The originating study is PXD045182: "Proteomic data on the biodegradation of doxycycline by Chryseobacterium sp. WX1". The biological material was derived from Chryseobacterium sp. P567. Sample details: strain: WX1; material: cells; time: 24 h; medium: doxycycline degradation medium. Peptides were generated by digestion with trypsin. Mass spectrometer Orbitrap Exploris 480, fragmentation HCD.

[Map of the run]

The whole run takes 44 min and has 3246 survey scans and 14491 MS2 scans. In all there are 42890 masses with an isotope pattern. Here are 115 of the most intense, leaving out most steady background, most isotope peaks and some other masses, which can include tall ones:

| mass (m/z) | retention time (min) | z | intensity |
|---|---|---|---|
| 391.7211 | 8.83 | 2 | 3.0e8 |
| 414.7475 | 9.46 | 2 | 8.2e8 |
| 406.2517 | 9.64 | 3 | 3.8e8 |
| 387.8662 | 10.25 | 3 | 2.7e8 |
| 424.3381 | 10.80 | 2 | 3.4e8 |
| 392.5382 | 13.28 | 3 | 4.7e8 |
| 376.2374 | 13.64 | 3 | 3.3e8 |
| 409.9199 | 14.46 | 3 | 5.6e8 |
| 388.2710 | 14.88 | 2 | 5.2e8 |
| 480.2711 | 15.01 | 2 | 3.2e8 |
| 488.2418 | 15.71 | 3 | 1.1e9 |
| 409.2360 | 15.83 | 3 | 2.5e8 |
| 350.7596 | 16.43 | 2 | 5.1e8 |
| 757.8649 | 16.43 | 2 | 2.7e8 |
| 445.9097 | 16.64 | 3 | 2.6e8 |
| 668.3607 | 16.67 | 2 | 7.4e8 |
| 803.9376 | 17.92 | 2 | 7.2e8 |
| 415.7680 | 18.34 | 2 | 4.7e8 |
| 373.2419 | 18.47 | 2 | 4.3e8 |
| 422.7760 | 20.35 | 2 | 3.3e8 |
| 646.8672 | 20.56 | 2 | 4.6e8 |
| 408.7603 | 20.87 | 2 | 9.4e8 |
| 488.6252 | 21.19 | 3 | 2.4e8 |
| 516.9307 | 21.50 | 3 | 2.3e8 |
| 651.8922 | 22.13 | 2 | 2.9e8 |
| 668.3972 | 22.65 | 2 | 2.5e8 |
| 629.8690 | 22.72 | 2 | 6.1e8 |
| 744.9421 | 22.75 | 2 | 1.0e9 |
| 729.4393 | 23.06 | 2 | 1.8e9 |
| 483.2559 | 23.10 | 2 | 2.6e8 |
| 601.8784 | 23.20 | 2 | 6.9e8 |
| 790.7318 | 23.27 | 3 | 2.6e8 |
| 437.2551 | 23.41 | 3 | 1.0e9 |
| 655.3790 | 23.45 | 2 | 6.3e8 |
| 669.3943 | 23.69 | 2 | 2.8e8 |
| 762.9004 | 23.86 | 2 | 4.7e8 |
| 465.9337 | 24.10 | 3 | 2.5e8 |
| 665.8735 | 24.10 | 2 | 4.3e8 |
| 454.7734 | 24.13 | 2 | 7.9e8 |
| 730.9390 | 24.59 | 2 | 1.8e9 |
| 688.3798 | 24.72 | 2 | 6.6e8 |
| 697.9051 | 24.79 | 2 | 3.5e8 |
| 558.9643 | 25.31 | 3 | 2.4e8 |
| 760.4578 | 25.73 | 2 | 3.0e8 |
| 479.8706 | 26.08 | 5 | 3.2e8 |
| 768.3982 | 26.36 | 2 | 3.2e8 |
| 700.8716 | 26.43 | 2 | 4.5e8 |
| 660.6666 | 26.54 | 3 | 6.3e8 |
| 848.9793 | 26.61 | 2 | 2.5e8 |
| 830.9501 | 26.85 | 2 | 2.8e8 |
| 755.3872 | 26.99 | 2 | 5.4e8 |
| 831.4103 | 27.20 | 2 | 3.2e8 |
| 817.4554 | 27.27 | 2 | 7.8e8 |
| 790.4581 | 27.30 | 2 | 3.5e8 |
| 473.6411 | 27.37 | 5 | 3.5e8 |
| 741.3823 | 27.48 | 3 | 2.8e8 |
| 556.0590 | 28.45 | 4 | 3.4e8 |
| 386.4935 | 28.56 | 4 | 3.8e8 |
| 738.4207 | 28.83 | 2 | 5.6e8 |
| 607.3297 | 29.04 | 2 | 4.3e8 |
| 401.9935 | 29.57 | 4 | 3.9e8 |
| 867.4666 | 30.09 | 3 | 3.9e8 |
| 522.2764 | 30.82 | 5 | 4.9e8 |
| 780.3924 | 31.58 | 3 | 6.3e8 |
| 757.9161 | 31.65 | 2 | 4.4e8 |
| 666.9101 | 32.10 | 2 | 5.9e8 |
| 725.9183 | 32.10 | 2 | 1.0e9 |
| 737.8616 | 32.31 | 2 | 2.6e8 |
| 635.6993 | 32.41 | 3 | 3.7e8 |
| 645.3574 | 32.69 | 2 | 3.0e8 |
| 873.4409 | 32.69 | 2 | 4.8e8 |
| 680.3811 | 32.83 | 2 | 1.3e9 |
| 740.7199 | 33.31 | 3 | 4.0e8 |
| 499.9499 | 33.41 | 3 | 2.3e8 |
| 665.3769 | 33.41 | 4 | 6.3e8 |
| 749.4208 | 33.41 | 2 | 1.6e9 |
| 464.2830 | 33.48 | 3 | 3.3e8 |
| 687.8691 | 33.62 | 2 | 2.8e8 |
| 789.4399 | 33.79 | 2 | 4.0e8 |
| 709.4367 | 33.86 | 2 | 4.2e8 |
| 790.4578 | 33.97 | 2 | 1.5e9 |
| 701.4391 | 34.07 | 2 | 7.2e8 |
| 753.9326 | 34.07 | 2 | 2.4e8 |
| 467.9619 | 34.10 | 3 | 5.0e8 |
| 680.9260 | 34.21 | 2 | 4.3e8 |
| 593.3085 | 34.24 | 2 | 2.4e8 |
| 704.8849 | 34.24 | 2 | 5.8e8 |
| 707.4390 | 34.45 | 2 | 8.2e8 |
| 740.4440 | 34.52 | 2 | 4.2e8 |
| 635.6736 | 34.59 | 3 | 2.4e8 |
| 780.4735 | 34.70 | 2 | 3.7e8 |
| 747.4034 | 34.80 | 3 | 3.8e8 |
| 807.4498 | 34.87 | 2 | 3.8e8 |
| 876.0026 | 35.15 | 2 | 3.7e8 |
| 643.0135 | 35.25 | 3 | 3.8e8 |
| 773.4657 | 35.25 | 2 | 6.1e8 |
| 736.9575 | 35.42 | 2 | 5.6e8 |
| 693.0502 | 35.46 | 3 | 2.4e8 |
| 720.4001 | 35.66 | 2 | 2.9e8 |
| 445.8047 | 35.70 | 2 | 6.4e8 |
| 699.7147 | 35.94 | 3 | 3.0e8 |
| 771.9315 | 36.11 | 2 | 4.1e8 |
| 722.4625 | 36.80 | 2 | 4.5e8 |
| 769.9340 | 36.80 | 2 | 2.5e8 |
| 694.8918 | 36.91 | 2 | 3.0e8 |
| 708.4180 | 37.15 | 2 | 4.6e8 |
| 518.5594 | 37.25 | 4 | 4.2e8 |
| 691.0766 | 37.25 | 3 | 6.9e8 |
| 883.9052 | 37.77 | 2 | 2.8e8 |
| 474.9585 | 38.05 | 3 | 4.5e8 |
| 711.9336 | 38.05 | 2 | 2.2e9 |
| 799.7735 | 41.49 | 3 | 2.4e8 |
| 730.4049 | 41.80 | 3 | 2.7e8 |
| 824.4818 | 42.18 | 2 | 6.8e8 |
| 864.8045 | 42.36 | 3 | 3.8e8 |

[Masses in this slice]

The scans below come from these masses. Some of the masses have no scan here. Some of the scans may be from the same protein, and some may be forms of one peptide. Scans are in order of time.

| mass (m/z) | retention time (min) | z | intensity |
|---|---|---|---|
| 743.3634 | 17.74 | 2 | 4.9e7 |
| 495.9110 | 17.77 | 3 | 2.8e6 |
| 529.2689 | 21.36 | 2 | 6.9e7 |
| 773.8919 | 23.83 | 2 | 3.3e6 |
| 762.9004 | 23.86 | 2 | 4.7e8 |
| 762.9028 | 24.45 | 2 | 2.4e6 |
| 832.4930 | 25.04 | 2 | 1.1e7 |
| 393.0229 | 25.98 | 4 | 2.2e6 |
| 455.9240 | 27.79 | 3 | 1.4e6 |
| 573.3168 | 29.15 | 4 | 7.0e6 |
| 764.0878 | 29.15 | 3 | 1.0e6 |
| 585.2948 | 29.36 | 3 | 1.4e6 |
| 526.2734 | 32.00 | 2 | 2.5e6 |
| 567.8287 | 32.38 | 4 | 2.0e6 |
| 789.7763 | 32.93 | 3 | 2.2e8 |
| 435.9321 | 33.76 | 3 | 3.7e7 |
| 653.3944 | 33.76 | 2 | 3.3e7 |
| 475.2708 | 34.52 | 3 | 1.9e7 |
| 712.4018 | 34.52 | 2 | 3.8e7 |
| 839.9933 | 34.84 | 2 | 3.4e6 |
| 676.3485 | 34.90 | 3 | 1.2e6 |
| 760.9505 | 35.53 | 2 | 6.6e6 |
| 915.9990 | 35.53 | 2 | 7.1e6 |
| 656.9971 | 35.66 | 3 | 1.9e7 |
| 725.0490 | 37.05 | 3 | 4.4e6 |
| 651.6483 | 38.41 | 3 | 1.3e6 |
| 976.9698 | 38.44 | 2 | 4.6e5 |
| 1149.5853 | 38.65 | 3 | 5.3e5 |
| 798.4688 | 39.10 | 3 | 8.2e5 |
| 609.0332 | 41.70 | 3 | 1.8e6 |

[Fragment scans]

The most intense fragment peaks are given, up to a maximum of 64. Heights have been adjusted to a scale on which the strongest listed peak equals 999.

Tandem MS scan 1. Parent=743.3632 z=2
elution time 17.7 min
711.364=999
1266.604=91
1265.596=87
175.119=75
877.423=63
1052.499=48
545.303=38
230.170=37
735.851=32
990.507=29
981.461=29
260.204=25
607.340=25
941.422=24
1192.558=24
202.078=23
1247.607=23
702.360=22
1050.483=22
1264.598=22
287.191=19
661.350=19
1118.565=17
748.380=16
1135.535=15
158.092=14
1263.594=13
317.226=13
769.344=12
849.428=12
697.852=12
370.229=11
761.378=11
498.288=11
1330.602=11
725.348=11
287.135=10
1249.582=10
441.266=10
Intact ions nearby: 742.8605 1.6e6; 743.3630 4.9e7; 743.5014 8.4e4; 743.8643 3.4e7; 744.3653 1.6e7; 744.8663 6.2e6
Peptide matches:
  [TMT6plex]-GM[Oxidation]AGYSELQER	90%
Source protein: Isocitrate lyase (aceA, A0A411DK10, Chryseobacterium indologenes)
Matched peaks: 158.092 = y1-NH3 | 175.119 = y1 | 230.170 = intact tag | 287.135 = y2-NH3 | 287.191 = b1 | 370.229 = b2-CH4SO | 441.266 = b3-CH4SO | 498.288 = b4-CH4SO | 545.303 = y4 | 661.350 = b5-CH4SO | 711.364 = precursor-CH4SO 2+ | 725.348 = b5 | 748.380 = b6-CH4SO | 761.378 = y6 | 877.423 = b7-CH4SO | 941.422 = b7 | 981.461 = y8 | 990.507 = b8-CH4SO | 1052.499 = y9 | 1118.565 = b9-CH4SO | 1135.535 = y10-CH4SO | 1247.607 = b10-CH4SO

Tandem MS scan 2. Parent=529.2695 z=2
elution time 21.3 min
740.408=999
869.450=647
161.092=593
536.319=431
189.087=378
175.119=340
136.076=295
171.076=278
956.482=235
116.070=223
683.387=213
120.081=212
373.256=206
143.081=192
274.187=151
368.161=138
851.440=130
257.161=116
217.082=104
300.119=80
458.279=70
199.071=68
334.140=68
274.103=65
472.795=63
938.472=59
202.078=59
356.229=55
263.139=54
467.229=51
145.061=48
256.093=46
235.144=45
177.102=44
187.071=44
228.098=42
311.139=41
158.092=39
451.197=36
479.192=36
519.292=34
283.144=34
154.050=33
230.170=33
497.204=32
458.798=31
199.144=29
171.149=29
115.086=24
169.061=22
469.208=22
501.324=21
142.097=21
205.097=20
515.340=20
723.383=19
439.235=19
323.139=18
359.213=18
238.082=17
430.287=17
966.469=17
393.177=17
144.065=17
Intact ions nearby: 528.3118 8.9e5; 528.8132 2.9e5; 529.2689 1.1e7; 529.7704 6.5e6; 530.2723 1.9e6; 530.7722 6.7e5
Peptide matches:
  TSEGFYVVR	99%
Source protein: Isocitrate lyase (aceA, A0A411DK10, Chryseobacterium indologenes)
Matched peaks: 120.081 = immonium F | 136.076 = immonium Y | 158.092 = y1-NH3 | 161.092 = a2 | 169.061 = int. EG-H2O | 171.076 = b2-H2O | 171.149 = int. VV-CO | 175.119 = y1 | 177.102 = int. GF-CO | 187.071 = int. EG | 189.087 = b2 | 199.071 = int. SE-H2O | 199.144 = int. VV | 205.097 = int. GF | 217.082 = int. SE | 235.144 = int. YV-CO | 256.093 = int. SEG-H2O | 257.161 = y2-NH3 | 263.139 = int. YV | 274.103 = int. SEG | 274.187 = y2 | 283.144 = int. FY-CO | 300.119 = b3-H2O | 311.139 = int. FY | 334.140 = int. EGF | 356.229 = y3-NH3 | 368.161 = int. GFY | 373.256 = y3 | 467.229 = int. GFYV | 497.204 = int. EGFY | 519.292 = y4-NH3 | 536.319 = y4 | 683.387 = y5 | 723.383 = y6-NH3 | 740.408 = y6 | 851.440 = y7-H2O | 869.450 = y7 | 938.472 = y8-H2O | 956.482 = y8

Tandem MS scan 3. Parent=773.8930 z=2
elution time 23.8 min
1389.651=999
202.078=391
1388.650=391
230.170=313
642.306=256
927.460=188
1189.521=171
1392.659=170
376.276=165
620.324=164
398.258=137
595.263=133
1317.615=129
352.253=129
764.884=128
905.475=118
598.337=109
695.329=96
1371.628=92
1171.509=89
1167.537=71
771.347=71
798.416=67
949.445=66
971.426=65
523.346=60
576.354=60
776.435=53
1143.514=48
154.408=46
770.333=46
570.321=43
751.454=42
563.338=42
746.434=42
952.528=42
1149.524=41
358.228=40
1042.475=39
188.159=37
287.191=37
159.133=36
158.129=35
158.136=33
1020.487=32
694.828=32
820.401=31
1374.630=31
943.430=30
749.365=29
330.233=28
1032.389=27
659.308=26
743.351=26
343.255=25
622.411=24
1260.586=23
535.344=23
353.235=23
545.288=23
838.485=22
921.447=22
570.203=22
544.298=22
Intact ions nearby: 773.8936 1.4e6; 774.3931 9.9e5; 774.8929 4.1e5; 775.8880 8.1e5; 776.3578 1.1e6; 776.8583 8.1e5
Peptide matches: none found

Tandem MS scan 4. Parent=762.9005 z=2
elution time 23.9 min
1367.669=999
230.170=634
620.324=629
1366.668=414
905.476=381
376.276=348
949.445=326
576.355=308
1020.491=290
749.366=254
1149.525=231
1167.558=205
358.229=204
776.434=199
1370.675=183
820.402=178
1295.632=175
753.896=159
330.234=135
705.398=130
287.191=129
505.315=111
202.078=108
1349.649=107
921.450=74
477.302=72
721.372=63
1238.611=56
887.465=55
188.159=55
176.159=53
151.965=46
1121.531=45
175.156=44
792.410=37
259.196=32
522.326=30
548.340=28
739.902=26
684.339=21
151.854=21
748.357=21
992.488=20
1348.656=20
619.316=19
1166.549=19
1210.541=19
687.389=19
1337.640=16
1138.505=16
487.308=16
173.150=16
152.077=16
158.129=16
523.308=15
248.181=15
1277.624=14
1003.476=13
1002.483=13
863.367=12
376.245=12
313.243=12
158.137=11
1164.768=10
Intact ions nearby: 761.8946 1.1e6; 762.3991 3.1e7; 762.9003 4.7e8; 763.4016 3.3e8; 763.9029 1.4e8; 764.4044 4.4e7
Peptide matches:
  [TMT6plex]-GAFDEAEAEK[TMT6plex]	99%
Source protein: Small ribosomal subunit protein bS16 (rpsP, A0A411DJU2, Chryseobacterium indologenes)
Matched peaks: 230.170 = intact tag | 259.196 = a1 | 287.191 = b1 | 330.234 = a2 | 358.229 = b2 | 376.276 = y1 | 477.302 = a3 | 487.308 = y2-H2O | 505.315 = y2 | 576.355 = y3 | 620.324 = b4 | 687.389 = y4-H2O | 705.398 = y4 | 721.372 = a5 | 749.366 = b5 | 753.896 = precursor-H2O 2+ | 776.434 = y5 | 792.410 = a6 | 820.402 = b6 | 887.465 = y6-H2O | 905.476 = y6 | 921.450 = a7 | 949.445 = b7 | 992.488 = a8 | 1003.476 = y7-NH3 | 1020.491 = b8 | 1121.531 = a9 | 1149.525 = b9 | 1238.611 = y9

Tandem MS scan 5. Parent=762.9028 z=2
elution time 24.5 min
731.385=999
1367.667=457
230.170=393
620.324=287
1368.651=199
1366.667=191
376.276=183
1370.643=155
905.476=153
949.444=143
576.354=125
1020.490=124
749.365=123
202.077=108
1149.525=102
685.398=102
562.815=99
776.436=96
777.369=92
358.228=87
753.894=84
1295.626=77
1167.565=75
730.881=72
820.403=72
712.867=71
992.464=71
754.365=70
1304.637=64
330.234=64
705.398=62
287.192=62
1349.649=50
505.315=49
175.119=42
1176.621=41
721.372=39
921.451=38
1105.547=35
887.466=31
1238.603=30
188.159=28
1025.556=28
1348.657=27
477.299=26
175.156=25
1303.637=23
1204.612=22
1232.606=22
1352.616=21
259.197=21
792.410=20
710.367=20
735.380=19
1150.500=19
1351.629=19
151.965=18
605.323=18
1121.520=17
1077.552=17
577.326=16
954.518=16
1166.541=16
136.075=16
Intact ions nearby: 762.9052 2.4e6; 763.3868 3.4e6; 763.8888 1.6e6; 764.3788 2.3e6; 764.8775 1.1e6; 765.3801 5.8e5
Same precursor as scan 4. Recurring here: scan 4's b9, y1, y2, y3, y4, y5, y6 and y9.
Peptide matches:
  [TMT6plex]-GAFDEAEAEK[TMT6plex]	99%
Source protein: Small ribosomal subunit protein bS16 (rpsP, A0A411DJU2, Chryseobacterium indologenes)
Matched peaks: 230.170 = intact tag | 259.197 = a1 | 287.192 = b1 | 330.234 = a2 | 358.228 = b2 | 376.276 = y1 | 477.299 = a3 | 505.315 = y2 | 576.354 = y3 | 620.324 = b4 | 705.398 = y4 | 721.372 = a5 | 749.365 = b5 | 753.894 = precursor-H2O 2+ | 776.436 = y5 | 792.410 = a6 | 820.403 = b6 | 887.466 = y6-H2O | 905.476 = y6 | 921.451 = a7 | 949.444 = b7 | 1020.490 = b8 | 1149.525 = b9 | 1167.565 = y8 | 1238.603 = y9

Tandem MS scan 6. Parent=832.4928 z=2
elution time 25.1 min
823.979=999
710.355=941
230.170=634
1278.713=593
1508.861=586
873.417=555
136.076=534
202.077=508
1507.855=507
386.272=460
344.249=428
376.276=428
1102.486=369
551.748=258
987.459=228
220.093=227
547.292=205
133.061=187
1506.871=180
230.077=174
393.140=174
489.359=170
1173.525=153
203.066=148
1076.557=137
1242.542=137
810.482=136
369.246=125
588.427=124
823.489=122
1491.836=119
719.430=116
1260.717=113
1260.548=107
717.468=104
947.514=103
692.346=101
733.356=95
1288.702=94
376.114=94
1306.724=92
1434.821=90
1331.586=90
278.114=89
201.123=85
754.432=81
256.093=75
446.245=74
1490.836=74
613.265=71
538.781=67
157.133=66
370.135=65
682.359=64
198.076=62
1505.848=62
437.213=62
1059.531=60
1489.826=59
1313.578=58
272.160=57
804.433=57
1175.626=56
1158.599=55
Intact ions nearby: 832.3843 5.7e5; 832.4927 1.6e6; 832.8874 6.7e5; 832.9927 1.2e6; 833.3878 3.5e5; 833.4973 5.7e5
Peptide matches:
  [TMT6plex]-RPYTAEEVLK[TMT6plex]	80%
Source protein: Isocitrate lyase (aceA, A0A411DK10, Chryseobacterium indologenes), if the peptide is right
Matched peaks: 136.076 = immonium Y | 230.170 = intact tag | 376.276 = y1 | 386.272 = b1 | 489.359 = y2 | 538.781 = b7 2+ | 588.427 = y3 | 717.468 = y4 | 823.489 = precursor-H2O 2+ | 823.979 = precursor-NH3 2+ | 947.514 = b6 | 1059.531 = b7-NH3 | 1076.557 = b7 | 1158.599 = b8-NH3 | 1175.626 = b8 | 1260.717 = a9 | 1278.713 = y9 | 1288.702 = b9

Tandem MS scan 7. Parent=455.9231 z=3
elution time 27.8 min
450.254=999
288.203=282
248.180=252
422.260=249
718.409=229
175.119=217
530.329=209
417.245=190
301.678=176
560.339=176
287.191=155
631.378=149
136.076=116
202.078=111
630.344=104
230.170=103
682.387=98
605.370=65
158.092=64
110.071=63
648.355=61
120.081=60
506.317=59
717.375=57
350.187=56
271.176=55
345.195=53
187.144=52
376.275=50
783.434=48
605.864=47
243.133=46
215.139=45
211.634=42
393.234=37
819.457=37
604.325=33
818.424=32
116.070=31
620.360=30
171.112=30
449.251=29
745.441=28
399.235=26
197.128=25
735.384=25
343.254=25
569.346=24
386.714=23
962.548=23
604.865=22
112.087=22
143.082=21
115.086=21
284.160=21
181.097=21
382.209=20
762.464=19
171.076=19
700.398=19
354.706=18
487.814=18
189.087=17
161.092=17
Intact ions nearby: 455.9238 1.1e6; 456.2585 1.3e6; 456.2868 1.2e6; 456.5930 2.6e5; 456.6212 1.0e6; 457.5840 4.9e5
Peptide matches:
  [TMT6plex]-GYPTSTLEIR	99%
Source protein: NAD-dependent epimerase/dehydratase family protein (EG352_10035, A0AAD1DVE0, Chryseobacterium indologenes)
Matched peaks: 112.087 = immonium R-NH3 | 136.076 = immonium Y | 158.092 = y1-NH3 | 161.092 = int. TS-CO | 171.076 = int. TS-H2O | 175.119 = y1 | 187.144 = int. TL-CO | 189.087 = int. TS | 197.128 = int. TL-H2O | 215.139 = int. TL | 230.170 = intact tag | 243.133 = int. LE | 271.176 = y2-NH3 | 287.191 = b1 | 288.203 = y2 | 399.235 = y3-H2O | 417.245 = y3 | 422.260 = a2 | 450.254 = b2 | 530.329 = y4 | 620.360 = a4 | 630.344 = b4-H2O | 631.378 = y5 | 648.355 = b4 | 700.398 = y6-H2O | 717.375 = b5-H2O | 718.409 = y6 | 735.384 = b5 | 818.424 = b6-H2O | 819.457 = y7

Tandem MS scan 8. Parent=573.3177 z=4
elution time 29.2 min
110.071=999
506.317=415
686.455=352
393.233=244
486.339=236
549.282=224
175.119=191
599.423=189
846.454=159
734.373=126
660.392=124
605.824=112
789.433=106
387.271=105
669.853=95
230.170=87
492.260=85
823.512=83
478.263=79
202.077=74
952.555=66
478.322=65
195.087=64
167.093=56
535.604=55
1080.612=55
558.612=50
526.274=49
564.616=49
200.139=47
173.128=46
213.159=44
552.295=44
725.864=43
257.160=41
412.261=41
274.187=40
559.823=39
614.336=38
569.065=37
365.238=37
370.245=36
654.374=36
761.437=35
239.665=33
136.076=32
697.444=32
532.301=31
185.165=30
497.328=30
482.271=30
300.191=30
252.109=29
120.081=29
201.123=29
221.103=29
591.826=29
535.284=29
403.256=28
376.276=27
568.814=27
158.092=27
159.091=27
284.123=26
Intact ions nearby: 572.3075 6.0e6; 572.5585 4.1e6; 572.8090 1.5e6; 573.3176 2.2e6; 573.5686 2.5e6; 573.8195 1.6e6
Peptide matches:
  [TMT6plex]-YIPGEGHNLQEHSIVLVR	99%
Source protein: Small ribosomal subunit protein uS12 (rpsL, A0A0N1KSB0, Chryseobacterium indologenes)
Matched peaks: 110.071 = immonium H | 136.076 = immonium Y | 158.092 = y1-NH3 | 167.093 = int. GH-CO | 173.128 = int. SI-CO | 175.119 = y1 | 185.165 = int. IV-CO | 195.087 = int. GH | 201.123 = int. SI | 213.159 = int. IV | 230.170 = intact tag | 252.109 = int. HN | 257.160 = y2-NH3 | 274.187 = y2 | 284.123 = int. PGE | 300.191 = int. SIV | 365.238 = a1 | 370.245 = y3-NH3 | 387.271 = y3 | 393.233 = b1 | 403.256 = y7-H2O 2+ | 412.261 = y7 2+ | 478.322 = a2 | 482.271 = y12 3+ | 486.339 = y4 | 492.260 = b7 2+ | 506.317 = b2 | 532.301 = y9-NH3 2+ | 535.604 = b12 3+ | 549.282 = b8 2+ | 564.616 = b13 3+ | 568.814 = precursor-H2O 4+ | 569.065 = precursor-NH3 4+ | 599.423 = y5 | 605.824 = b9 2+ | 654.374 = y11 2+ | 660.392 = b4 | 669.853 = b10 2+ | 686.455 = y6 | 725.864 = b11-NH3 2+ | 734.373 = b11 2+ | 761.437 = a5 | 789.433 = b5 | 823.512 = y7 | 846.454 = b6 | 952.555 = y8 | 1080.612 = y9

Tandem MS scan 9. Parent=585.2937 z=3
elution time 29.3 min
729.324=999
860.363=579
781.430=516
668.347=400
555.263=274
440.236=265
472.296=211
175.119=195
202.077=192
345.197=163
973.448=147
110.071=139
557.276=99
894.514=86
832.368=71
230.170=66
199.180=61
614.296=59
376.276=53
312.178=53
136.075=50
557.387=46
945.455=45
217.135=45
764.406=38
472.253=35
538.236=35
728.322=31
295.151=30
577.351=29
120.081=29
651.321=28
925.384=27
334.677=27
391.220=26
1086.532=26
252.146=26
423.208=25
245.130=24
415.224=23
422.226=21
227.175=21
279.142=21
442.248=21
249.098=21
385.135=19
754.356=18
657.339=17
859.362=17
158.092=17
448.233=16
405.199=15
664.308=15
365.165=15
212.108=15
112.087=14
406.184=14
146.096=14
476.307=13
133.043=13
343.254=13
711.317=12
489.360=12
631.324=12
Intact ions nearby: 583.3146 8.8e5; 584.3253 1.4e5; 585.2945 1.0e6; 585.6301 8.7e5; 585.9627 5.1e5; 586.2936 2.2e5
Peptide matches:
  [TMT6plex]-DPDGN[Deamidated]MILIDQHR	99%
Source protein: VOC family protein (EG352_06370, A0AAD0YUK6, Chryseobacterium indologenes)
Matched peaks: 110.071 = immonium H | 112.087 = immonium R-NH3 | 158.092 = y1-NH3 | 175.119 = y1 | 199.180 = int. IL-CO | 212.108 = y3-NH3 2+ | 217.135 = int. MI-CO | 227.175 = int. IL | 230.170 = intact tag | 245.130 = int. MI | 295.151 = y2-NH3 | 312.178 = y2 | 334.677 = y5 2+ | 345.197 = b1 | 385.135 = int. PDGN[Deamidated] | 391.220 = y6 2+ | 422.226 = y3-H2O | 423.208 = y3-NH3 | 440.236 = y3 | 442.248 = b2 | 538.236 = y4-NH3 | 555.263 = y4 | 557.276 = b3 | 614.296 = b4 | 651.321 = y5-NH3 | 668.347 = y5 | 711.317 = b5-H2O | 729.324 = b5 | 764.406 = y6-NH3 | 781.430 = y6 | 832.368 = a6 | 860.363 = b6 | 894.514 = y7 | 945.455 = a7 | 973.448 = b7 | 1086.532 = b8

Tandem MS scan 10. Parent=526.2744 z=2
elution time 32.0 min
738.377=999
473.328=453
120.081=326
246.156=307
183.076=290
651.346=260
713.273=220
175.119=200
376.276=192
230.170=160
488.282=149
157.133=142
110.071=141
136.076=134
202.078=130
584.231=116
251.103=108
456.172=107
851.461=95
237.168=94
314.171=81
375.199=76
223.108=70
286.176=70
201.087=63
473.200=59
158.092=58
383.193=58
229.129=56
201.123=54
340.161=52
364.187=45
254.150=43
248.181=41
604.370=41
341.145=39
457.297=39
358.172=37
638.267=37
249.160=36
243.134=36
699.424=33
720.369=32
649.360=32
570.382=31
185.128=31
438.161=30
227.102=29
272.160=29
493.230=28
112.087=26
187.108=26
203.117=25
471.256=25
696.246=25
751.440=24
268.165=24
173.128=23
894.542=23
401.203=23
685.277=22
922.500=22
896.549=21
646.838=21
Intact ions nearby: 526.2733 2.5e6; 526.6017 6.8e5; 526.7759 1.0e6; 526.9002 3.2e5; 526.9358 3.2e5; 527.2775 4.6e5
Peptide matches:
  [Acetyl]-SAISYIEAR	99%
Source protein: Enolase (eno, A0A411DND6, Chryseobacterium indologenes)
Matched peaks: 112.087 = immonium R-NH3 | 136.076 = immonium Y | 157.133 = int. AI-CO | 158.092 = y1-NH3 | 173.128 = int. IS-CO | 175.119 = y1 | 183.076 = b2-H2O | 185.128 = int. AI | 201.087 = b2 | 201.123 = int. IS | 223.108 = int. SY-CO | 229.129 = y2-NH3 | 243.134 = int. IE | 246.156 = y2 | 251.103 = int. SY | 254.150 = int. AIS-H2O | 272.160 = int. AIS | 286.176 = a3 | 314.171 = b3 | 358.172 = y3-NH3 | 364.187 = int. ISY | 375.199 = y3 | 383.193 = b4-H2O | 401.203 = b4 | 471.256 = y4-NH3 | 488.282 = y4 | 493.230 = int. SYIE | 651.346 = y5 | 720.369 = y6-H2O | 738.377 = y6 | 851.461 = y7 | 922.500 = y8

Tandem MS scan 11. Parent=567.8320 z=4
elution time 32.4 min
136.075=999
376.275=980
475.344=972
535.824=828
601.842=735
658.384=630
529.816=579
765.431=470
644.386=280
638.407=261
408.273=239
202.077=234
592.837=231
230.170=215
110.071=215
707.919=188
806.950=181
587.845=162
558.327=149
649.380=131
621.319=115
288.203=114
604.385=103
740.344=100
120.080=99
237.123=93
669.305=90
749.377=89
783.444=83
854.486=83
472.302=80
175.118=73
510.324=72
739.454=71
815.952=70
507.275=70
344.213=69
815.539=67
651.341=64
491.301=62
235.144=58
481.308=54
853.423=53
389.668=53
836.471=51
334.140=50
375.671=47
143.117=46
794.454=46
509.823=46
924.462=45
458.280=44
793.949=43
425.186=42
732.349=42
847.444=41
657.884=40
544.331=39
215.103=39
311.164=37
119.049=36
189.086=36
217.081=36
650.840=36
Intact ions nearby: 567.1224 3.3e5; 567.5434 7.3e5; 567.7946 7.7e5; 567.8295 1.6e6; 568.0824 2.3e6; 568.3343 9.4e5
Peptide matches:
  [TMT6plex]-K[TMT6plex]LDQN[Deamidated]GSLVDTYVK[TMT6plex]	99%
Source protein: Uncharacterized protein (EU348_05815, A0A411DK34, Chryseobacterium indologenes)
Matched peaks: 136.075 = immonium Y | 189.086 = int. DT-CO | 215.103 = int. VD | 217.081 = int. DT | 230.170 = intact tag | 376.275 = y1 | 408.273 = b3 2+ | 472.302 = b4 2+ | 475.344 = y2 | 529.816 = b5 2+ | 558.327 = b6 2+ | 592.837 = b7-H2O 2+ | 601.842 = b7 2+ | 638.407 = y3 | 649.380 = b8-H2O 2+ | 658.384 = b8 2+ | 707.919 = b9 2+ | 739.454 = y4 | 765.431 = b10 2+ | 806.950 = b11-H2O 2+ | 815.539 = b3 | 815.952 = b11 2+ | 836.471 = y5-H2O | 854.486 = y5

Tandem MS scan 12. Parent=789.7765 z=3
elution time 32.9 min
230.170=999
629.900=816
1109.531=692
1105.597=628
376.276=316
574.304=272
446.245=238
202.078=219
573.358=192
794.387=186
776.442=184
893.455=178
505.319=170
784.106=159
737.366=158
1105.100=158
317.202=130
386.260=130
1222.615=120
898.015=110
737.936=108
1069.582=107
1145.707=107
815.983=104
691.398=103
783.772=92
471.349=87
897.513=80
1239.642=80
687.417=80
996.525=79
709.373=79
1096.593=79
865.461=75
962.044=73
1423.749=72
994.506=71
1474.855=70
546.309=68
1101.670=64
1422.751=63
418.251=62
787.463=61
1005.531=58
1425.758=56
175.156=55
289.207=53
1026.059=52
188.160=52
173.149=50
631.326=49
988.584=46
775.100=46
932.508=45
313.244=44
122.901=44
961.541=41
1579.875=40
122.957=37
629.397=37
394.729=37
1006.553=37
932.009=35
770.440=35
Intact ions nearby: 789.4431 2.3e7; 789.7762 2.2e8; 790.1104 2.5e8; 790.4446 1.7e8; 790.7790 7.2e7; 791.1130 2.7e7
Peptide matches:
  [TMT6plex]-SEQYGVTDIK[TMT6plex]PWEK[TMT6plex]	50%
  [TMT6plex]-SEQYGVTDLK[TMT6plex]PWEK[TMT6plex]	50%
Source protein: Biopolymer transporter ExbD (EU348_01925, A0A411DI18, Chryseobacterium indologenes)
Matched peaks under the best match: 230.170 = intact tag | 289.207 = a1 | 317.202 = b1 | 376.276 = y1 | 394.729 = y4 2+ | 418.251 = a2 | 446.245 = b2 | 471.349 = int. IK[TMT6plex] | 505.319 = y2 | 546.309 = a3 | 573.358 = y5 2+ | 574.304 = b3 | 629.900 = y6 2+ | 687.417 = y7 2+ | 691.398 = y3 | 709.373 = a4 | 737.366 = b4 | 737.936 = y8 2+ | 770.440 = y4-H2O | 783.772 = precursor-H2O 3+ | 784.106 = precursor-NH3 3+ | 794.387 = b5 | 815.983 = y10 2+ | 865.461 = a6 | 893.455 = b6 | 897.513 = y11 2+ | 898.015 = y11 2+ isotope | 932.009 = b12 2+ | 932.508 = b12 2+ isotope | 961.541 = y12 2+ | 962.044 = y12 2+ isotope | 994.506 = b7 | 996.525 = b13 2+ | 1026.059 = y13 2+ | 1109.531 = b8 | 1145.707 = y5 | 1222.615 = b9 | 1474.855 = y8 | 1579.875 = b10

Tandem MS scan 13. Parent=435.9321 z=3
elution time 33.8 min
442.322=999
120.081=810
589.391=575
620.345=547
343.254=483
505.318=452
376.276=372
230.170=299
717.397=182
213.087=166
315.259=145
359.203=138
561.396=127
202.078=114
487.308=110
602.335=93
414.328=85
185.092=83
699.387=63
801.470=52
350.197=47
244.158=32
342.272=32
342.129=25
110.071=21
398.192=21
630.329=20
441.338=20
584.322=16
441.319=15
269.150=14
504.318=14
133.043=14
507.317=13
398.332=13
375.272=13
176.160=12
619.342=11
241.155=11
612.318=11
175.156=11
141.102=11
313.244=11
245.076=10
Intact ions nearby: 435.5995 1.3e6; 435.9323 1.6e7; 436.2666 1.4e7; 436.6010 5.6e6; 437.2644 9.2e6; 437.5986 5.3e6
Peptide matches:
  [TMT6plex]-IVFPDEK[TMT6plex]	99%
Source protein: Aspartate 1-decarboxylase (panD, A0A1Z3W426, Chryseobacterium indologenes)
Matched peaks: 120.081 = immonium F | 185.092 = int. PD-CO | 213.087 = int. PD | 230.170 = intact tag | 244.158 = y2-H2O 2+ | 245.076 = int. DE | 315.259 = a1 | 342.129 = int. PDE | 343.254 = b1 | 350.197 = y4-H2O 2+ | 359.203 = y4 2+ | 376.276 = y1 | 414.328 = a2 | 442.322 = b2 | 487.308 = y2-H2O | 505.318 = y2 | 561.396 = a3 | 589.391 = b3 | 602.335 = y3-H2O | 620.345 = y3 | 699.387 = y4-H2O | 717.397 = y4 | 801.470 = b5

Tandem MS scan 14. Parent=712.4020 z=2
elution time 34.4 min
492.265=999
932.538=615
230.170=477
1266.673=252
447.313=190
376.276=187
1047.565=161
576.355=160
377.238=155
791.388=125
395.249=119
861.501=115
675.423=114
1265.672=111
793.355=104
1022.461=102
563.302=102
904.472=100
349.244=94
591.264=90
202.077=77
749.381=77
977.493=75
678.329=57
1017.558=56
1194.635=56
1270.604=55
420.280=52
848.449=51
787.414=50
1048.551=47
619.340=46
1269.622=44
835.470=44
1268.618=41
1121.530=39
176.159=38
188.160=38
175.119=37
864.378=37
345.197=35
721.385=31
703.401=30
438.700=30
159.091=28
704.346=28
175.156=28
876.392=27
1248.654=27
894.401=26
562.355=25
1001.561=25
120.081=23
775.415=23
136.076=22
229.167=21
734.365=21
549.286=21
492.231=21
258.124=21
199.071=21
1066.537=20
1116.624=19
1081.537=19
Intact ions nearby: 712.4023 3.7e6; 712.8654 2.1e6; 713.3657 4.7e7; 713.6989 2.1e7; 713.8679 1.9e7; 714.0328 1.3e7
Peptide matches:
  [TMT6plex]-FN[Deamidated]AWVEAK[TMT6plex]	99%
Source protein: Small ribosomal subunit protein bS16 (rpsP, A0A411DJU2, Chryseobacterium indologenes)
Matched peaks: 120.081 = immonium F | 159.091 = immonium W | 230.170 = intact tag | 258.124 = int. AW | 349.244 = a1 | 376.276 = y1 | 377.238 = b1 | 447.313 = y2 | 492.265 = b2 | 563.302 = b3 | 576.355 = y3 | 675.423 = y4 | 703.401 = precursor-H2O 2+ | 721.385 = a4 | 749.381 = b4 | 848.449 = b5 | 861.501 = y5 | 932.538 = y6 | 977.493 = b6 | 1047.565 = y7

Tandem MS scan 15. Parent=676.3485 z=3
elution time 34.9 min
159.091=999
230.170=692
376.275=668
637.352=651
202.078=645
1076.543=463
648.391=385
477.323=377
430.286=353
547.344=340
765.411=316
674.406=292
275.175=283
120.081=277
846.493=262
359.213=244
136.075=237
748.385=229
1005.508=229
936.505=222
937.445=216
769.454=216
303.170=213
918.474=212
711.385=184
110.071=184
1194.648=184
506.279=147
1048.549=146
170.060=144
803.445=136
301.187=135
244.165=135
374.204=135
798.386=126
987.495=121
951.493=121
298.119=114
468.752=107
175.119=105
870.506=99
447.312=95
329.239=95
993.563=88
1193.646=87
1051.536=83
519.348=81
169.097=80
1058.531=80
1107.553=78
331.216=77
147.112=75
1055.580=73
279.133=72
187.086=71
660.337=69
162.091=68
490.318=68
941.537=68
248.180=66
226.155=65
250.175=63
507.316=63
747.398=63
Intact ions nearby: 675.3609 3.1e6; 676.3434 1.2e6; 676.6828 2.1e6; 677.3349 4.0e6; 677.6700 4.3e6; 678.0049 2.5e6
Peptide matches:
  [TMT6plex]-VTPFEDSAWQC[Carbamidomethyl]TK[TMT6plex]	99%
Source protein: Glycosidase (EG352_16030, A0AAD0YXK5, Chryseobacterium indologenes)
Matched peaks: 120.081 = immonium F | 159.091 = immonium W | 230.170 = intact tag | 329.239 = b1 | 374.204 = y4-H2O 2+ | 376.275 = y1 | 430.286 = b2 | 477.323 = y2 | 637.352 = y3 | 674.406 = b4 | 747.398 = y4-H2O | 748.385 = y4-NH3 | 765.411 = y4 | 803.445 = b5 | 918.474 = b6 | 951.493 = y5 | 987.495 = b7-H2O | 1005.508 = b7 | 1048.549 = a8 | 1058.531 = b8-H2O | 1076.543 = b8

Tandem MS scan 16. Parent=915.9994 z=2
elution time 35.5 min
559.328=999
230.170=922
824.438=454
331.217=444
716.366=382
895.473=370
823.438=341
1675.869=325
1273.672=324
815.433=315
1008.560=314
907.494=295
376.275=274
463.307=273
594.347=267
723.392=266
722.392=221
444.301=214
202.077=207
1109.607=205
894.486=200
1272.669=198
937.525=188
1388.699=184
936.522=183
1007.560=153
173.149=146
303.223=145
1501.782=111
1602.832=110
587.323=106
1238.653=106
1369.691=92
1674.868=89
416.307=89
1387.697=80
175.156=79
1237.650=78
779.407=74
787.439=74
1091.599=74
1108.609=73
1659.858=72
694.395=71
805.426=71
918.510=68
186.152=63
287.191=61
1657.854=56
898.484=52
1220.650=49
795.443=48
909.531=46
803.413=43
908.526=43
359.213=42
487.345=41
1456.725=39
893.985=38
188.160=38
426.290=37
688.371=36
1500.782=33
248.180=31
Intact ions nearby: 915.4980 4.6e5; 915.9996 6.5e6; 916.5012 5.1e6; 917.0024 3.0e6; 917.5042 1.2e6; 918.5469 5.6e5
Peptide matches:
  [TMT6plex]-TIDYTIATEMSK[TMT6plex]	99%
Source protein: Isocitrate lyase (aceA, A0A411DK10, Chryseobacterium indologenes)
Matched peaks: 230.170 = intact tag | 303.223 = a1 | 331.217 = b1 | 376.275 = y1 | 416.307 = a2 | 426.290 = b2-H2O | 444.301 = b2 | 463.307 = y2 | 559.328 = b3 | 594.347 = y3 | 694.395 = a4 | 722.392 = b4 | 723.392 = y4 | 795.443 = a5 | 805.426 = b5-H2O | 823.438 = b5 | 824.438 = y5 | 895.473 = y6 | 907.494 = precursor-NH3 2+ | 908.526 = a6 | 909.531 = a6 isotope | 918.510 = b6-H2O | 936.522 = b6 | 937.525 = b6 isotope | 1007.560 = b7 | 1008.560 = y7 | 1091.599 = y8-H2O | 1108.609 = b8 | 1109.607 = y8 | 1237.650 = b9 | 1238.653 = b9 isotope | 1272.669 = y9 | 1369.691 = y10-H2O | 1387.697 = y10 | 1500.782 = y11

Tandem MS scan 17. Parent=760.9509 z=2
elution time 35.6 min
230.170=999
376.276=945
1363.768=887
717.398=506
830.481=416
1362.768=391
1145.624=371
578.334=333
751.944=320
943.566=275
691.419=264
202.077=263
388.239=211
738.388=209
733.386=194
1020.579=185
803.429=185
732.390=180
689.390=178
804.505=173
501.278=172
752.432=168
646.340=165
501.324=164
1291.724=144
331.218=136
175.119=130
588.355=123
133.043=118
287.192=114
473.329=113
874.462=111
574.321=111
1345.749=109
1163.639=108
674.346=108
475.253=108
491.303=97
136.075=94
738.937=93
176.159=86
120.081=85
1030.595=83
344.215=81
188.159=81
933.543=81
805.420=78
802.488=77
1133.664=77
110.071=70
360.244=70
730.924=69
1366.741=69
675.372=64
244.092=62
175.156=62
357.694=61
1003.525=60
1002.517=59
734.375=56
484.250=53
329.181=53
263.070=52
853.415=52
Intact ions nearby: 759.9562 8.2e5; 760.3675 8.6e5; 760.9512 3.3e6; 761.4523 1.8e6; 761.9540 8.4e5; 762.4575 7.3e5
Peptide matches:
  [TMT6plex]-GTLSEIISDK[TMT6plex]	99%
Source protein: Cell division ATP-binding protein FtsE (metN, A0A0N0ZWM0, Chryseobacterium indologenes)
Matched peaks: 230.170 = intact tag | 287.192 = b1 | 360.244 = a2 | 376.276 = y1 | 388.239 = b2 | 473.329 = a3 | 491.303 = y2 | 501.324 = b3 | 578.334 = y3 | 588.355 = b4 | 691.419 = y4 | 717.398 = b5 | 751.944 = precursor-H2O 2+ | 752.432 = precursor-NH3 2+ | 802.488 = a6 | 804.505 = y5 | 830.481 = b6 | 933.543 = y6 | 943.566 = b7 | 1020.579 = y7 | 1030.595 = b8 | 1133.664 = y8 | 1145.624 = b9
Likely also present: [TMT6plex]-NMVTGAAQM[Oxidation]DGAILVC[Carbamidomethyl]AATDGPM[Oxidation]PQTR/4 at m/z 760.11, with 175.119 = y1 | 475.253 = b2 | 501.278 = y4 | 574.321 = b3 | 675.372 = b4 | 732.390 = b5 | 803.429 = b6 | 874.462 = b7 | 1002.517 = b8

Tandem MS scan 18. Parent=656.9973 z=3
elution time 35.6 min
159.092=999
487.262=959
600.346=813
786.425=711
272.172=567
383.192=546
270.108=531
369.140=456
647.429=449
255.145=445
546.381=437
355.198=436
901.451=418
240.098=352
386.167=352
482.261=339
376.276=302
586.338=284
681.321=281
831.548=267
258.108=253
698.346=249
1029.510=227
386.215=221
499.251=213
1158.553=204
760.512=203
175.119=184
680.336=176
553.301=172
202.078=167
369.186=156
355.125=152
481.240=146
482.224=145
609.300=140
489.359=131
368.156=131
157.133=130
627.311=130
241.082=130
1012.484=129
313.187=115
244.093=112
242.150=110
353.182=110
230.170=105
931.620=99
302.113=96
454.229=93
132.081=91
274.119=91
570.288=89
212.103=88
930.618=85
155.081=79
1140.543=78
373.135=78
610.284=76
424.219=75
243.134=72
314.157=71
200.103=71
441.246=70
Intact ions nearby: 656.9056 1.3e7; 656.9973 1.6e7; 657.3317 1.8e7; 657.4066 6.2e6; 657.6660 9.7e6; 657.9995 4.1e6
Peptide matches:
  QEQIQAIEQDWLTNPR	99%
Source protein: Isocitrate lyase (aceA, A0A411DK10, Chryseobacterium indologenes)
Matched peaks: 159.092 = immonium W | 175.119 = y1 | 200.103 = int. QA | 212.103 = int. NP | 240.098 = b2-H2O | 241.082 = b2-NH3 | 242.150 = int. QI | 243.134 = int. IE | 244.093 = int. QD | 255.145 = y2-NH3 | 258.108 = b2 | 272.172 = y2 | 274.119 = int. DW-CO | 302.113 = int. DW | 313.187 = int. IQA | 355.125 = int. EQD-H2O | 368.156 = b3-H2O | 369.140 = b3-NH3 | 369.186 = y3-NH3 | 373.135 = int. EQD | 386.167 = b3 | 386.215 = y3 | 441.246 = int. QIQA | 481.240 = b4-H2O | 482.224 = b4-NH3 | 487.262 = y4 | 499.251 = b4 | 600.346 = y5 | 609.300 = b5-H2O | 610.284 = b5-NH3 | 627.311 = b5 | 680.336 = b6-H2O | 681.321 = b6-NH3 | 698.346 = b6 | 786.425 = y6 | 901.451 = y7 | 1012.484 = y8-NH3 | 1029.510 = y8 | 1140.543 = y9-H2O | 1158.553 = y9

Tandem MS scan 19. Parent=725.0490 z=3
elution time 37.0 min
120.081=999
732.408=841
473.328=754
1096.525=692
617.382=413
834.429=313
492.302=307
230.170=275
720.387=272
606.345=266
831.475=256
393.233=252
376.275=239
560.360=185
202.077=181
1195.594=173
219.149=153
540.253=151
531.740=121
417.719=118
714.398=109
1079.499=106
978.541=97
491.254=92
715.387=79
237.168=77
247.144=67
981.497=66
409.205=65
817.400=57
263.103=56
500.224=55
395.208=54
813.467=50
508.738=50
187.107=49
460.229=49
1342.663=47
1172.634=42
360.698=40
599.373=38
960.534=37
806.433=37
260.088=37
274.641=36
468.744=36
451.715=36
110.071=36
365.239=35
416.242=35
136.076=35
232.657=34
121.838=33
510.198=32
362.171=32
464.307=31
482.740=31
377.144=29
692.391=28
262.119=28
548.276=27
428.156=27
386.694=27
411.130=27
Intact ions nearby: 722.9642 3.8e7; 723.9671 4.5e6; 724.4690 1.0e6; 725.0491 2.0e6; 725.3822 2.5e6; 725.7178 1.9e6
Peptide matches:
  [TMT6plex]-YVNNNFDVFVN[Deamidated]GSPK[TMT6plex]	99%
Source protein: M penetrans family 1 protein (EU348_17600, A0A411DRA0, Chryseobacterium indologenes)
Matched peaks: 120.081 = immonium F | 136.076 = immonium Y | 219.149 = int. VF-CO | 230.170 = intact tag | 237.168 = y2 2+ | 247.144 = int. VF | 260.088 = int. N[Deamidated]GS | 262.119 = int. NF | 263.103 = int. FD | 362.171 = int. FDV | 365.239 = a1 | 376.275 = y1 | 377.144 = int. NFD | 393.233 = b1 | 416.242 = y6 2+ | 464.307 = a2 | 473.328 = y2 | 492.302 = b2 | 560.360 = y3 | 599.373 = y4-H2O | 606.345 = b3 | 617.382 = y4 | 692.391 = a4 | 714.398 = y5-H2O | 715.387 = y5-NH3 | 720.387 = b4 | 732.408 = y5 | 806.433 = a5 | 813.467 = y6-H2O | 817.400 = b5-NH3 | 831.475 = y6 | 834.429 = b5 | 960.534 = y7-H2O | 978.541 = y7 | 981.497 = b6 | 1079.499 = b7-NH3 | 1096.525 = b7 | 1195.594 = b8 | 1342.663 = b9

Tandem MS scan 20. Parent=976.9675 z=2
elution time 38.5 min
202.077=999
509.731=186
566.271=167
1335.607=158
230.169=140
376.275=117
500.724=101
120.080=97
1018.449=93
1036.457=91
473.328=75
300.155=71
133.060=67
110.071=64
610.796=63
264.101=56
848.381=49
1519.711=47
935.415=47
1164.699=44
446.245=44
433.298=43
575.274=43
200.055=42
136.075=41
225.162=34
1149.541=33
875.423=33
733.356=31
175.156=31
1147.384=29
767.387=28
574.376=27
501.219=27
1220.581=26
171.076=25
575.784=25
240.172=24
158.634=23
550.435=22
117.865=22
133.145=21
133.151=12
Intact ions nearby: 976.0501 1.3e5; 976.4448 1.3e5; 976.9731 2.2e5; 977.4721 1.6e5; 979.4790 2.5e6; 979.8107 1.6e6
Peptide matches:
  [TMT6plex]-SGETEDSTIADLAVAMN	99%
Source protein: Enolase (eno, A0A411DND6, Chryseobacterium indologenes)
Matched peaks: 133.060 = y1 | 230.169 = intact tag | 264.101 = y2 | 300.155 = int. IAD | 733.356 = b5 | 848.381 = b6 | 935.415 = b7 | 1018.449 = b8-H2O | 1036.457 = b8 | 1149.541 = b9 | 1220.581 = b10 | 1335.607 = b11 | 1519.711 = b13

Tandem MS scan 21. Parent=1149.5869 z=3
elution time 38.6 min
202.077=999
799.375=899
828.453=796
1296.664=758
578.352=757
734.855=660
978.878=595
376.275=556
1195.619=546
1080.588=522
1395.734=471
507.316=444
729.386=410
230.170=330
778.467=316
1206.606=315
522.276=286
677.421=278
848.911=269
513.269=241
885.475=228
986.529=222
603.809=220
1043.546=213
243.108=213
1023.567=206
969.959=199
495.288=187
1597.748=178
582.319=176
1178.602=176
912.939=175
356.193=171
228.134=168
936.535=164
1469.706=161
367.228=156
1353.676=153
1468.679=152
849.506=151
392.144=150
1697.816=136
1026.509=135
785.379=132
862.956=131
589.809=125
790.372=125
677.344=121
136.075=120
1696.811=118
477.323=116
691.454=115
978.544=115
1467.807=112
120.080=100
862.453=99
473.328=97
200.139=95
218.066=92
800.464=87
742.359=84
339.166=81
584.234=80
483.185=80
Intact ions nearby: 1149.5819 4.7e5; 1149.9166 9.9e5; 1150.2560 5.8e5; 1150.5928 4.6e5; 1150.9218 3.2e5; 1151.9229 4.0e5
Peptide matches:
  [TMT6plex]-HQSFVGTGYFDEVQNIVTN[Deamidated]GSSATVAMK[TMT6plex]	99%
Source protein: Isocitrate lyase (aceA, A0A411DK10, Chryseobacterium indologenes)
Matched peaks: 120.080 = immonium F | 136.075 = immonium Y | 200.139 = int. VQ-CO | 228.134 = int. VQ | 230.170 = intact tag | 243.108 = int. QN | 356.193 = b4-H2O 2+ | 367.228 = b1 | 376.275 = y1 | 392.144 = int. FDE | 483.185 = int. GYFD | 495.288 = b2 | 507.316 = y2 | 513.269 = b8-H2O 2+ | 522.276 = b8 2+ | 578.352 = y3 | 582.319 = b3 | 603.809 = b9 2+ | 677.344 = b10 2+ | 677.421 = y4 | 729.386 = b4 | 734.855 = b11 2+ | 778.467 = y5 | 790.372 = b12-H2O 2+ | 799.375 = b12 2+ | 800.464 = a5 | 828.453 = b5 | 848.911 = b13 2+ | 849.506 = y6 | 885.475 = b6 | 912.939 = b14 2+ | 936.535 = y7 | 969.959 = b15 2+ | 986.529 = b7 | 1023.567 = y8 | 1026.509 = b16 2+ | 1043.546 = b8 | 1080.588 = y9 | 1195.619 = y10 | 1206.606 = b9 | 1296.664 = y11 | 1353.676 = b10 | 1395.734 = y12 | 1597.748 = b12 | 1696.811 = b13 | 1697.816 = b13 isotope

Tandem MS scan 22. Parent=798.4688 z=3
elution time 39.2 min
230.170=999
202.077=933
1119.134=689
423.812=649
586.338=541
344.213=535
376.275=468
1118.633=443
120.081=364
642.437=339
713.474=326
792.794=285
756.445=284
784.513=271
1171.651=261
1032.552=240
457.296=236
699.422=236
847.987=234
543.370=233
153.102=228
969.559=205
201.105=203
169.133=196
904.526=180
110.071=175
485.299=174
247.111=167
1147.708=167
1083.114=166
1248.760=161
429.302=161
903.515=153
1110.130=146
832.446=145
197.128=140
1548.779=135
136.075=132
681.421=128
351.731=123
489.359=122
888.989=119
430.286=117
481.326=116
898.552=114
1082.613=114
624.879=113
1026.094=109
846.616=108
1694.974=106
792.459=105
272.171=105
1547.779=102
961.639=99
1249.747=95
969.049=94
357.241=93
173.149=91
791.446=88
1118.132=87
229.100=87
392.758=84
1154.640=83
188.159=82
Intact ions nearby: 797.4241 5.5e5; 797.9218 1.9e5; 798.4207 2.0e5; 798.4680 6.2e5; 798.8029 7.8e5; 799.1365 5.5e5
Peptide matches:
  [TMT6plex]-NIEIGFEITGEDK[TMT6plex]LK[TMT6plex]	99%
Source protein: Phosphoribosylamine--glycine ligase (purD, A0A411DLZ5, Chryseobacterium indologenes)
Matched peaks: 120.081 = immonium F | 230.170 = intact tag | 344.213 = b1 | 376.275 = y1 | 423.812 = y3 2+ | 429.302 = a2 | 457.296 = b2 | 481.326 = y4 2+ | 489.359 = y2 | 586.338 = b3 | 624.879 = y7 2+ | 681.421 = y8 2+ | 699.422 = b4 | 756.445 = b5 | 792.459 = precursor-H2O 3+ | 792.794 = precursor-NH3 3+ | 846.616 = y3 | 847.987 = y11 2+ | 903.515 = b6 | 904.526 = y12 2+ | 961.639 = y4 | 969.049 = y13 2+ | 969.559 = y13 2+ isotope | 1032.552 = b7 | 1147.708 = y6 | 1248.760 = y7 | 1547.779 = b12 | 1548.779 = b12 isotope | 1694.974 = y11

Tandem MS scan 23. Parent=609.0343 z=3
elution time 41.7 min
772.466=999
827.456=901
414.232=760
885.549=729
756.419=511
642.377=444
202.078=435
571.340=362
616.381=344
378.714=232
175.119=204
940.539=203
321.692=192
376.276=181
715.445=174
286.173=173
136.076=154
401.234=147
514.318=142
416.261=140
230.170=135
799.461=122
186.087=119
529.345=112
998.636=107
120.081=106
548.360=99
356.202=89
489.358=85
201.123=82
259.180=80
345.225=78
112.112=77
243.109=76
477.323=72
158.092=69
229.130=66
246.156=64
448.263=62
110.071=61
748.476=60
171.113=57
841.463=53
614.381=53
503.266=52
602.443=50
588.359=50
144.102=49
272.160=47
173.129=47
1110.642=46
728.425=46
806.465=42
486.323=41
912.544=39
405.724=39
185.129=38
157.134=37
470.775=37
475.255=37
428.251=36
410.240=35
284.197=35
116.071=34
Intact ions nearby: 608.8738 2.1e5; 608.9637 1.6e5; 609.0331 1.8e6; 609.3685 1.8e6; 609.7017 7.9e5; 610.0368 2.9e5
Peptide matches:
  [TMT6plex]-GNLGANAILGVSLAVAR	99%
Source protein: Enolase (eno, A0A411DND6, Chryseobacterium indologenes)
Matched peaks: 157.134 = int. AI-CO | 158.092 = y1-NH3 | 171.113 = int. LG | 173.129 = int. SL-CO | 175.119 = y1 | 185.129 = int. AI | 186.087 = int. AN | 201.123 = int. SL | 229.130 = y2-NH3 | 230.170 = intact tag | 243.109 = int. GAN | 246.156 = y2 | 272.160 = int. SLA | 284.197 = int. ILG | 345.225 = y3 | 401.234 = b2 | 416.261 = y4 | 486.323 = a3 | 514.318 = b3 | 529.345 = y5 | 571.340 = b4 | 614.381 = a5 | 616.381 = y6 | 642.377 = b5 | 715.445 = y7 | 728.425 = a6 | 756.419 = b6 | 772.466 = y8 | 799.461 = a7 | 827.456 = b7 | 885.549 = y9 | 912.544 = a8 | 940.539 = b8 | 998.636 = y10 | 1110.642 = b10

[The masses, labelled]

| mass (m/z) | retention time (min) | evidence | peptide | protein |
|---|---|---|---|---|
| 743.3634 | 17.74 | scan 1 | [TMT6plex]-GM[Oxidation]AGYSELQER | aceA |
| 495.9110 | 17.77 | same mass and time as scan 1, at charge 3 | [TMT6plex]-GM[Oxidation]AGYSELQER | aceA |
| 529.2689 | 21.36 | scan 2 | TSEGFYVVR | aceA |
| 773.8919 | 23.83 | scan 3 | unknown | - |
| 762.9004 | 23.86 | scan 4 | [TMT6plex]-GAFDEAEAEK[TMT6plex] | rpsP |
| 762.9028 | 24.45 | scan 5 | [TMT6plex]-GAFDEAEAEK[TMT6plex] | rpsP |
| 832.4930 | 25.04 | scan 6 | [TMT6plex]-RPYTAEEVLK[TMT6plex] (uncertain) | aceA, if the peptide is right |
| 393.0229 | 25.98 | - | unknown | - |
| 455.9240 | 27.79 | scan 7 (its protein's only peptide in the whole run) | [TMT6plex]-GYPTSTLEIR | NAD-dependent epimerase/dehydratase family protein (A0AAD1DVE0) (rests on one peptide) |
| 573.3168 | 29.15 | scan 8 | [TMT6plex]-YIPGEGHNLQEHSIVLVR | rpsL |
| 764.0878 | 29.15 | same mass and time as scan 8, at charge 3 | [TMT6plex]-YIPGEGHNLQEHSIVLVR | rpsL |
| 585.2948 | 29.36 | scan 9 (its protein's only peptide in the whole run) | [TMT6plex]-DPDGN[Deamidated]MILIDQHR | VOC family protein (A0AAD0YUK6) (rests on one peptide) |
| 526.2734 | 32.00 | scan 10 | [Acetyl]-SAISYIEAR | eno |
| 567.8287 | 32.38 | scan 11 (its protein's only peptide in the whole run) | [TMT6plex]-K[TMT6plex]LDQN[Deamidated]GSLVDTYVK[TMT6plex] | Uncharacterized protein (A0A411DK34) (rests on one peptide) |
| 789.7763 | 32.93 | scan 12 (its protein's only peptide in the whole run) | [TMT6plex]-SEQYGVTDIK[TMT6plex]PWEK[TMT6plex] (I or L uncertain) | Biopolymer transporter ExbD (A0A411DI18) (rests on one peptide) |
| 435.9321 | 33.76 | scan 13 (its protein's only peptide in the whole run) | [TMT6plex]-IVFPDEK[TMT6plex] | panD (rests on one peptide) |
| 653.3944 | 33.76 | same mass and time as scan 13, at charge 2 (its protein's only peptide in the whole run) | [TMT6plex]-IVFPDEK[TMT6plex] | panD (rests on one peptide) |
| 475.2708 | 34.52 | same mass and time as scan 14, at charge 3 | [TMT6plex]-FN[Deamidated]AWVEAK[TMT6plex] | rpsP |
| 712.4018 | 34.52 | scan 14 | [TMT6plex]-FN[Deamidated]AWVEAK[TMT6plex] | rpsP |
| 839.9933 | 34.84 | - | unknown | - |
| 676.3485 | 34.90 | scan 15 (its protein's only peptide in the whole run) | [TMT6plex]-VTPFEDSAWQC[Carbamidomethyl]TK[TMT6plex] | Glycosidase (A0AAD0YXK5) (rests on one peptide) |
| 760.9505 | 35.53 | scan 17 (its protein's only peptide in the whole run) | [TMT6plex]-GTLSEIISDK[TMT6plex] | metN (rests on one peptide) |
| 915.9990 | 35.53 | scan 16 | [TMT6plex]-TIDYTIATEMSK[TMT6plex] | aceA |
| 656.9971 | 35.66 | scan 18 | QEQIQAIEQDWLTNPR | aceA |
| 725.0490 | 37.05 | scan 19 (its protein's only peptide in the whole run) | [TMT6plex]-YVNNNFDVFVN[Deamidated]GSPK[TMT6plex] | M penetrans family 1 protein (A0A411DRA0) (rests on one peptide) |
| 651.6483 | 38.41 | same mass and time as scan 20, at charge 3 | [TMT6plex]-SGETEDSTIADLAVAMN | eno |
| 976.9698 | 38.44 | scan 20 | [TMT6plex]-SGETEDSTIADLAVAMN | eno |
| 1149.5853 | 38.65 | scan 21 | [TMT6plex]-HQSFVGTGYFDEVQNIVTN[Deamidated]GSSATVAMK[TMT6plex] | aceA |
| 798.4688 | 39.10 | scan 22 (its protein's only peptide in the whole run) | [TMT6plex]-NIEIGFEITGEDK[TMT6plex]LK[TMT6plex] | purD (rests on one peptide) |
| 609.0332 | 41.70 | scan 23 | [TMT6plex]-GNLGANAILGVSLAVAR | eno |

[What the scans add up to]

- Scans 1, 2, 16, 18 and 21: 5 peptides of Isocitrate lyase (aceA, A0A411DK10, Chryseobacterium indologenes). These scans cover residues 5-20, 41-52, 251-259, 366-376 and 390-417 of its 426 residues. Scan 6 may belong here too.
- Scans 4, 5 and 14: 2 peptides of Small ribosomal subunit protein bS16 (rpsP, A0A411DJU2, Chryseobacterium indologenes). These scans cover residues 92-101 and 103-110 of its 188 residues.
- Scans 10, 20 and 23: 3 peptides of Enolase (eno, A0A411DND6, Chryseobacterium indologenes). These scans cover residues 2-10, 103-119 and 370-386 of its 430 residues.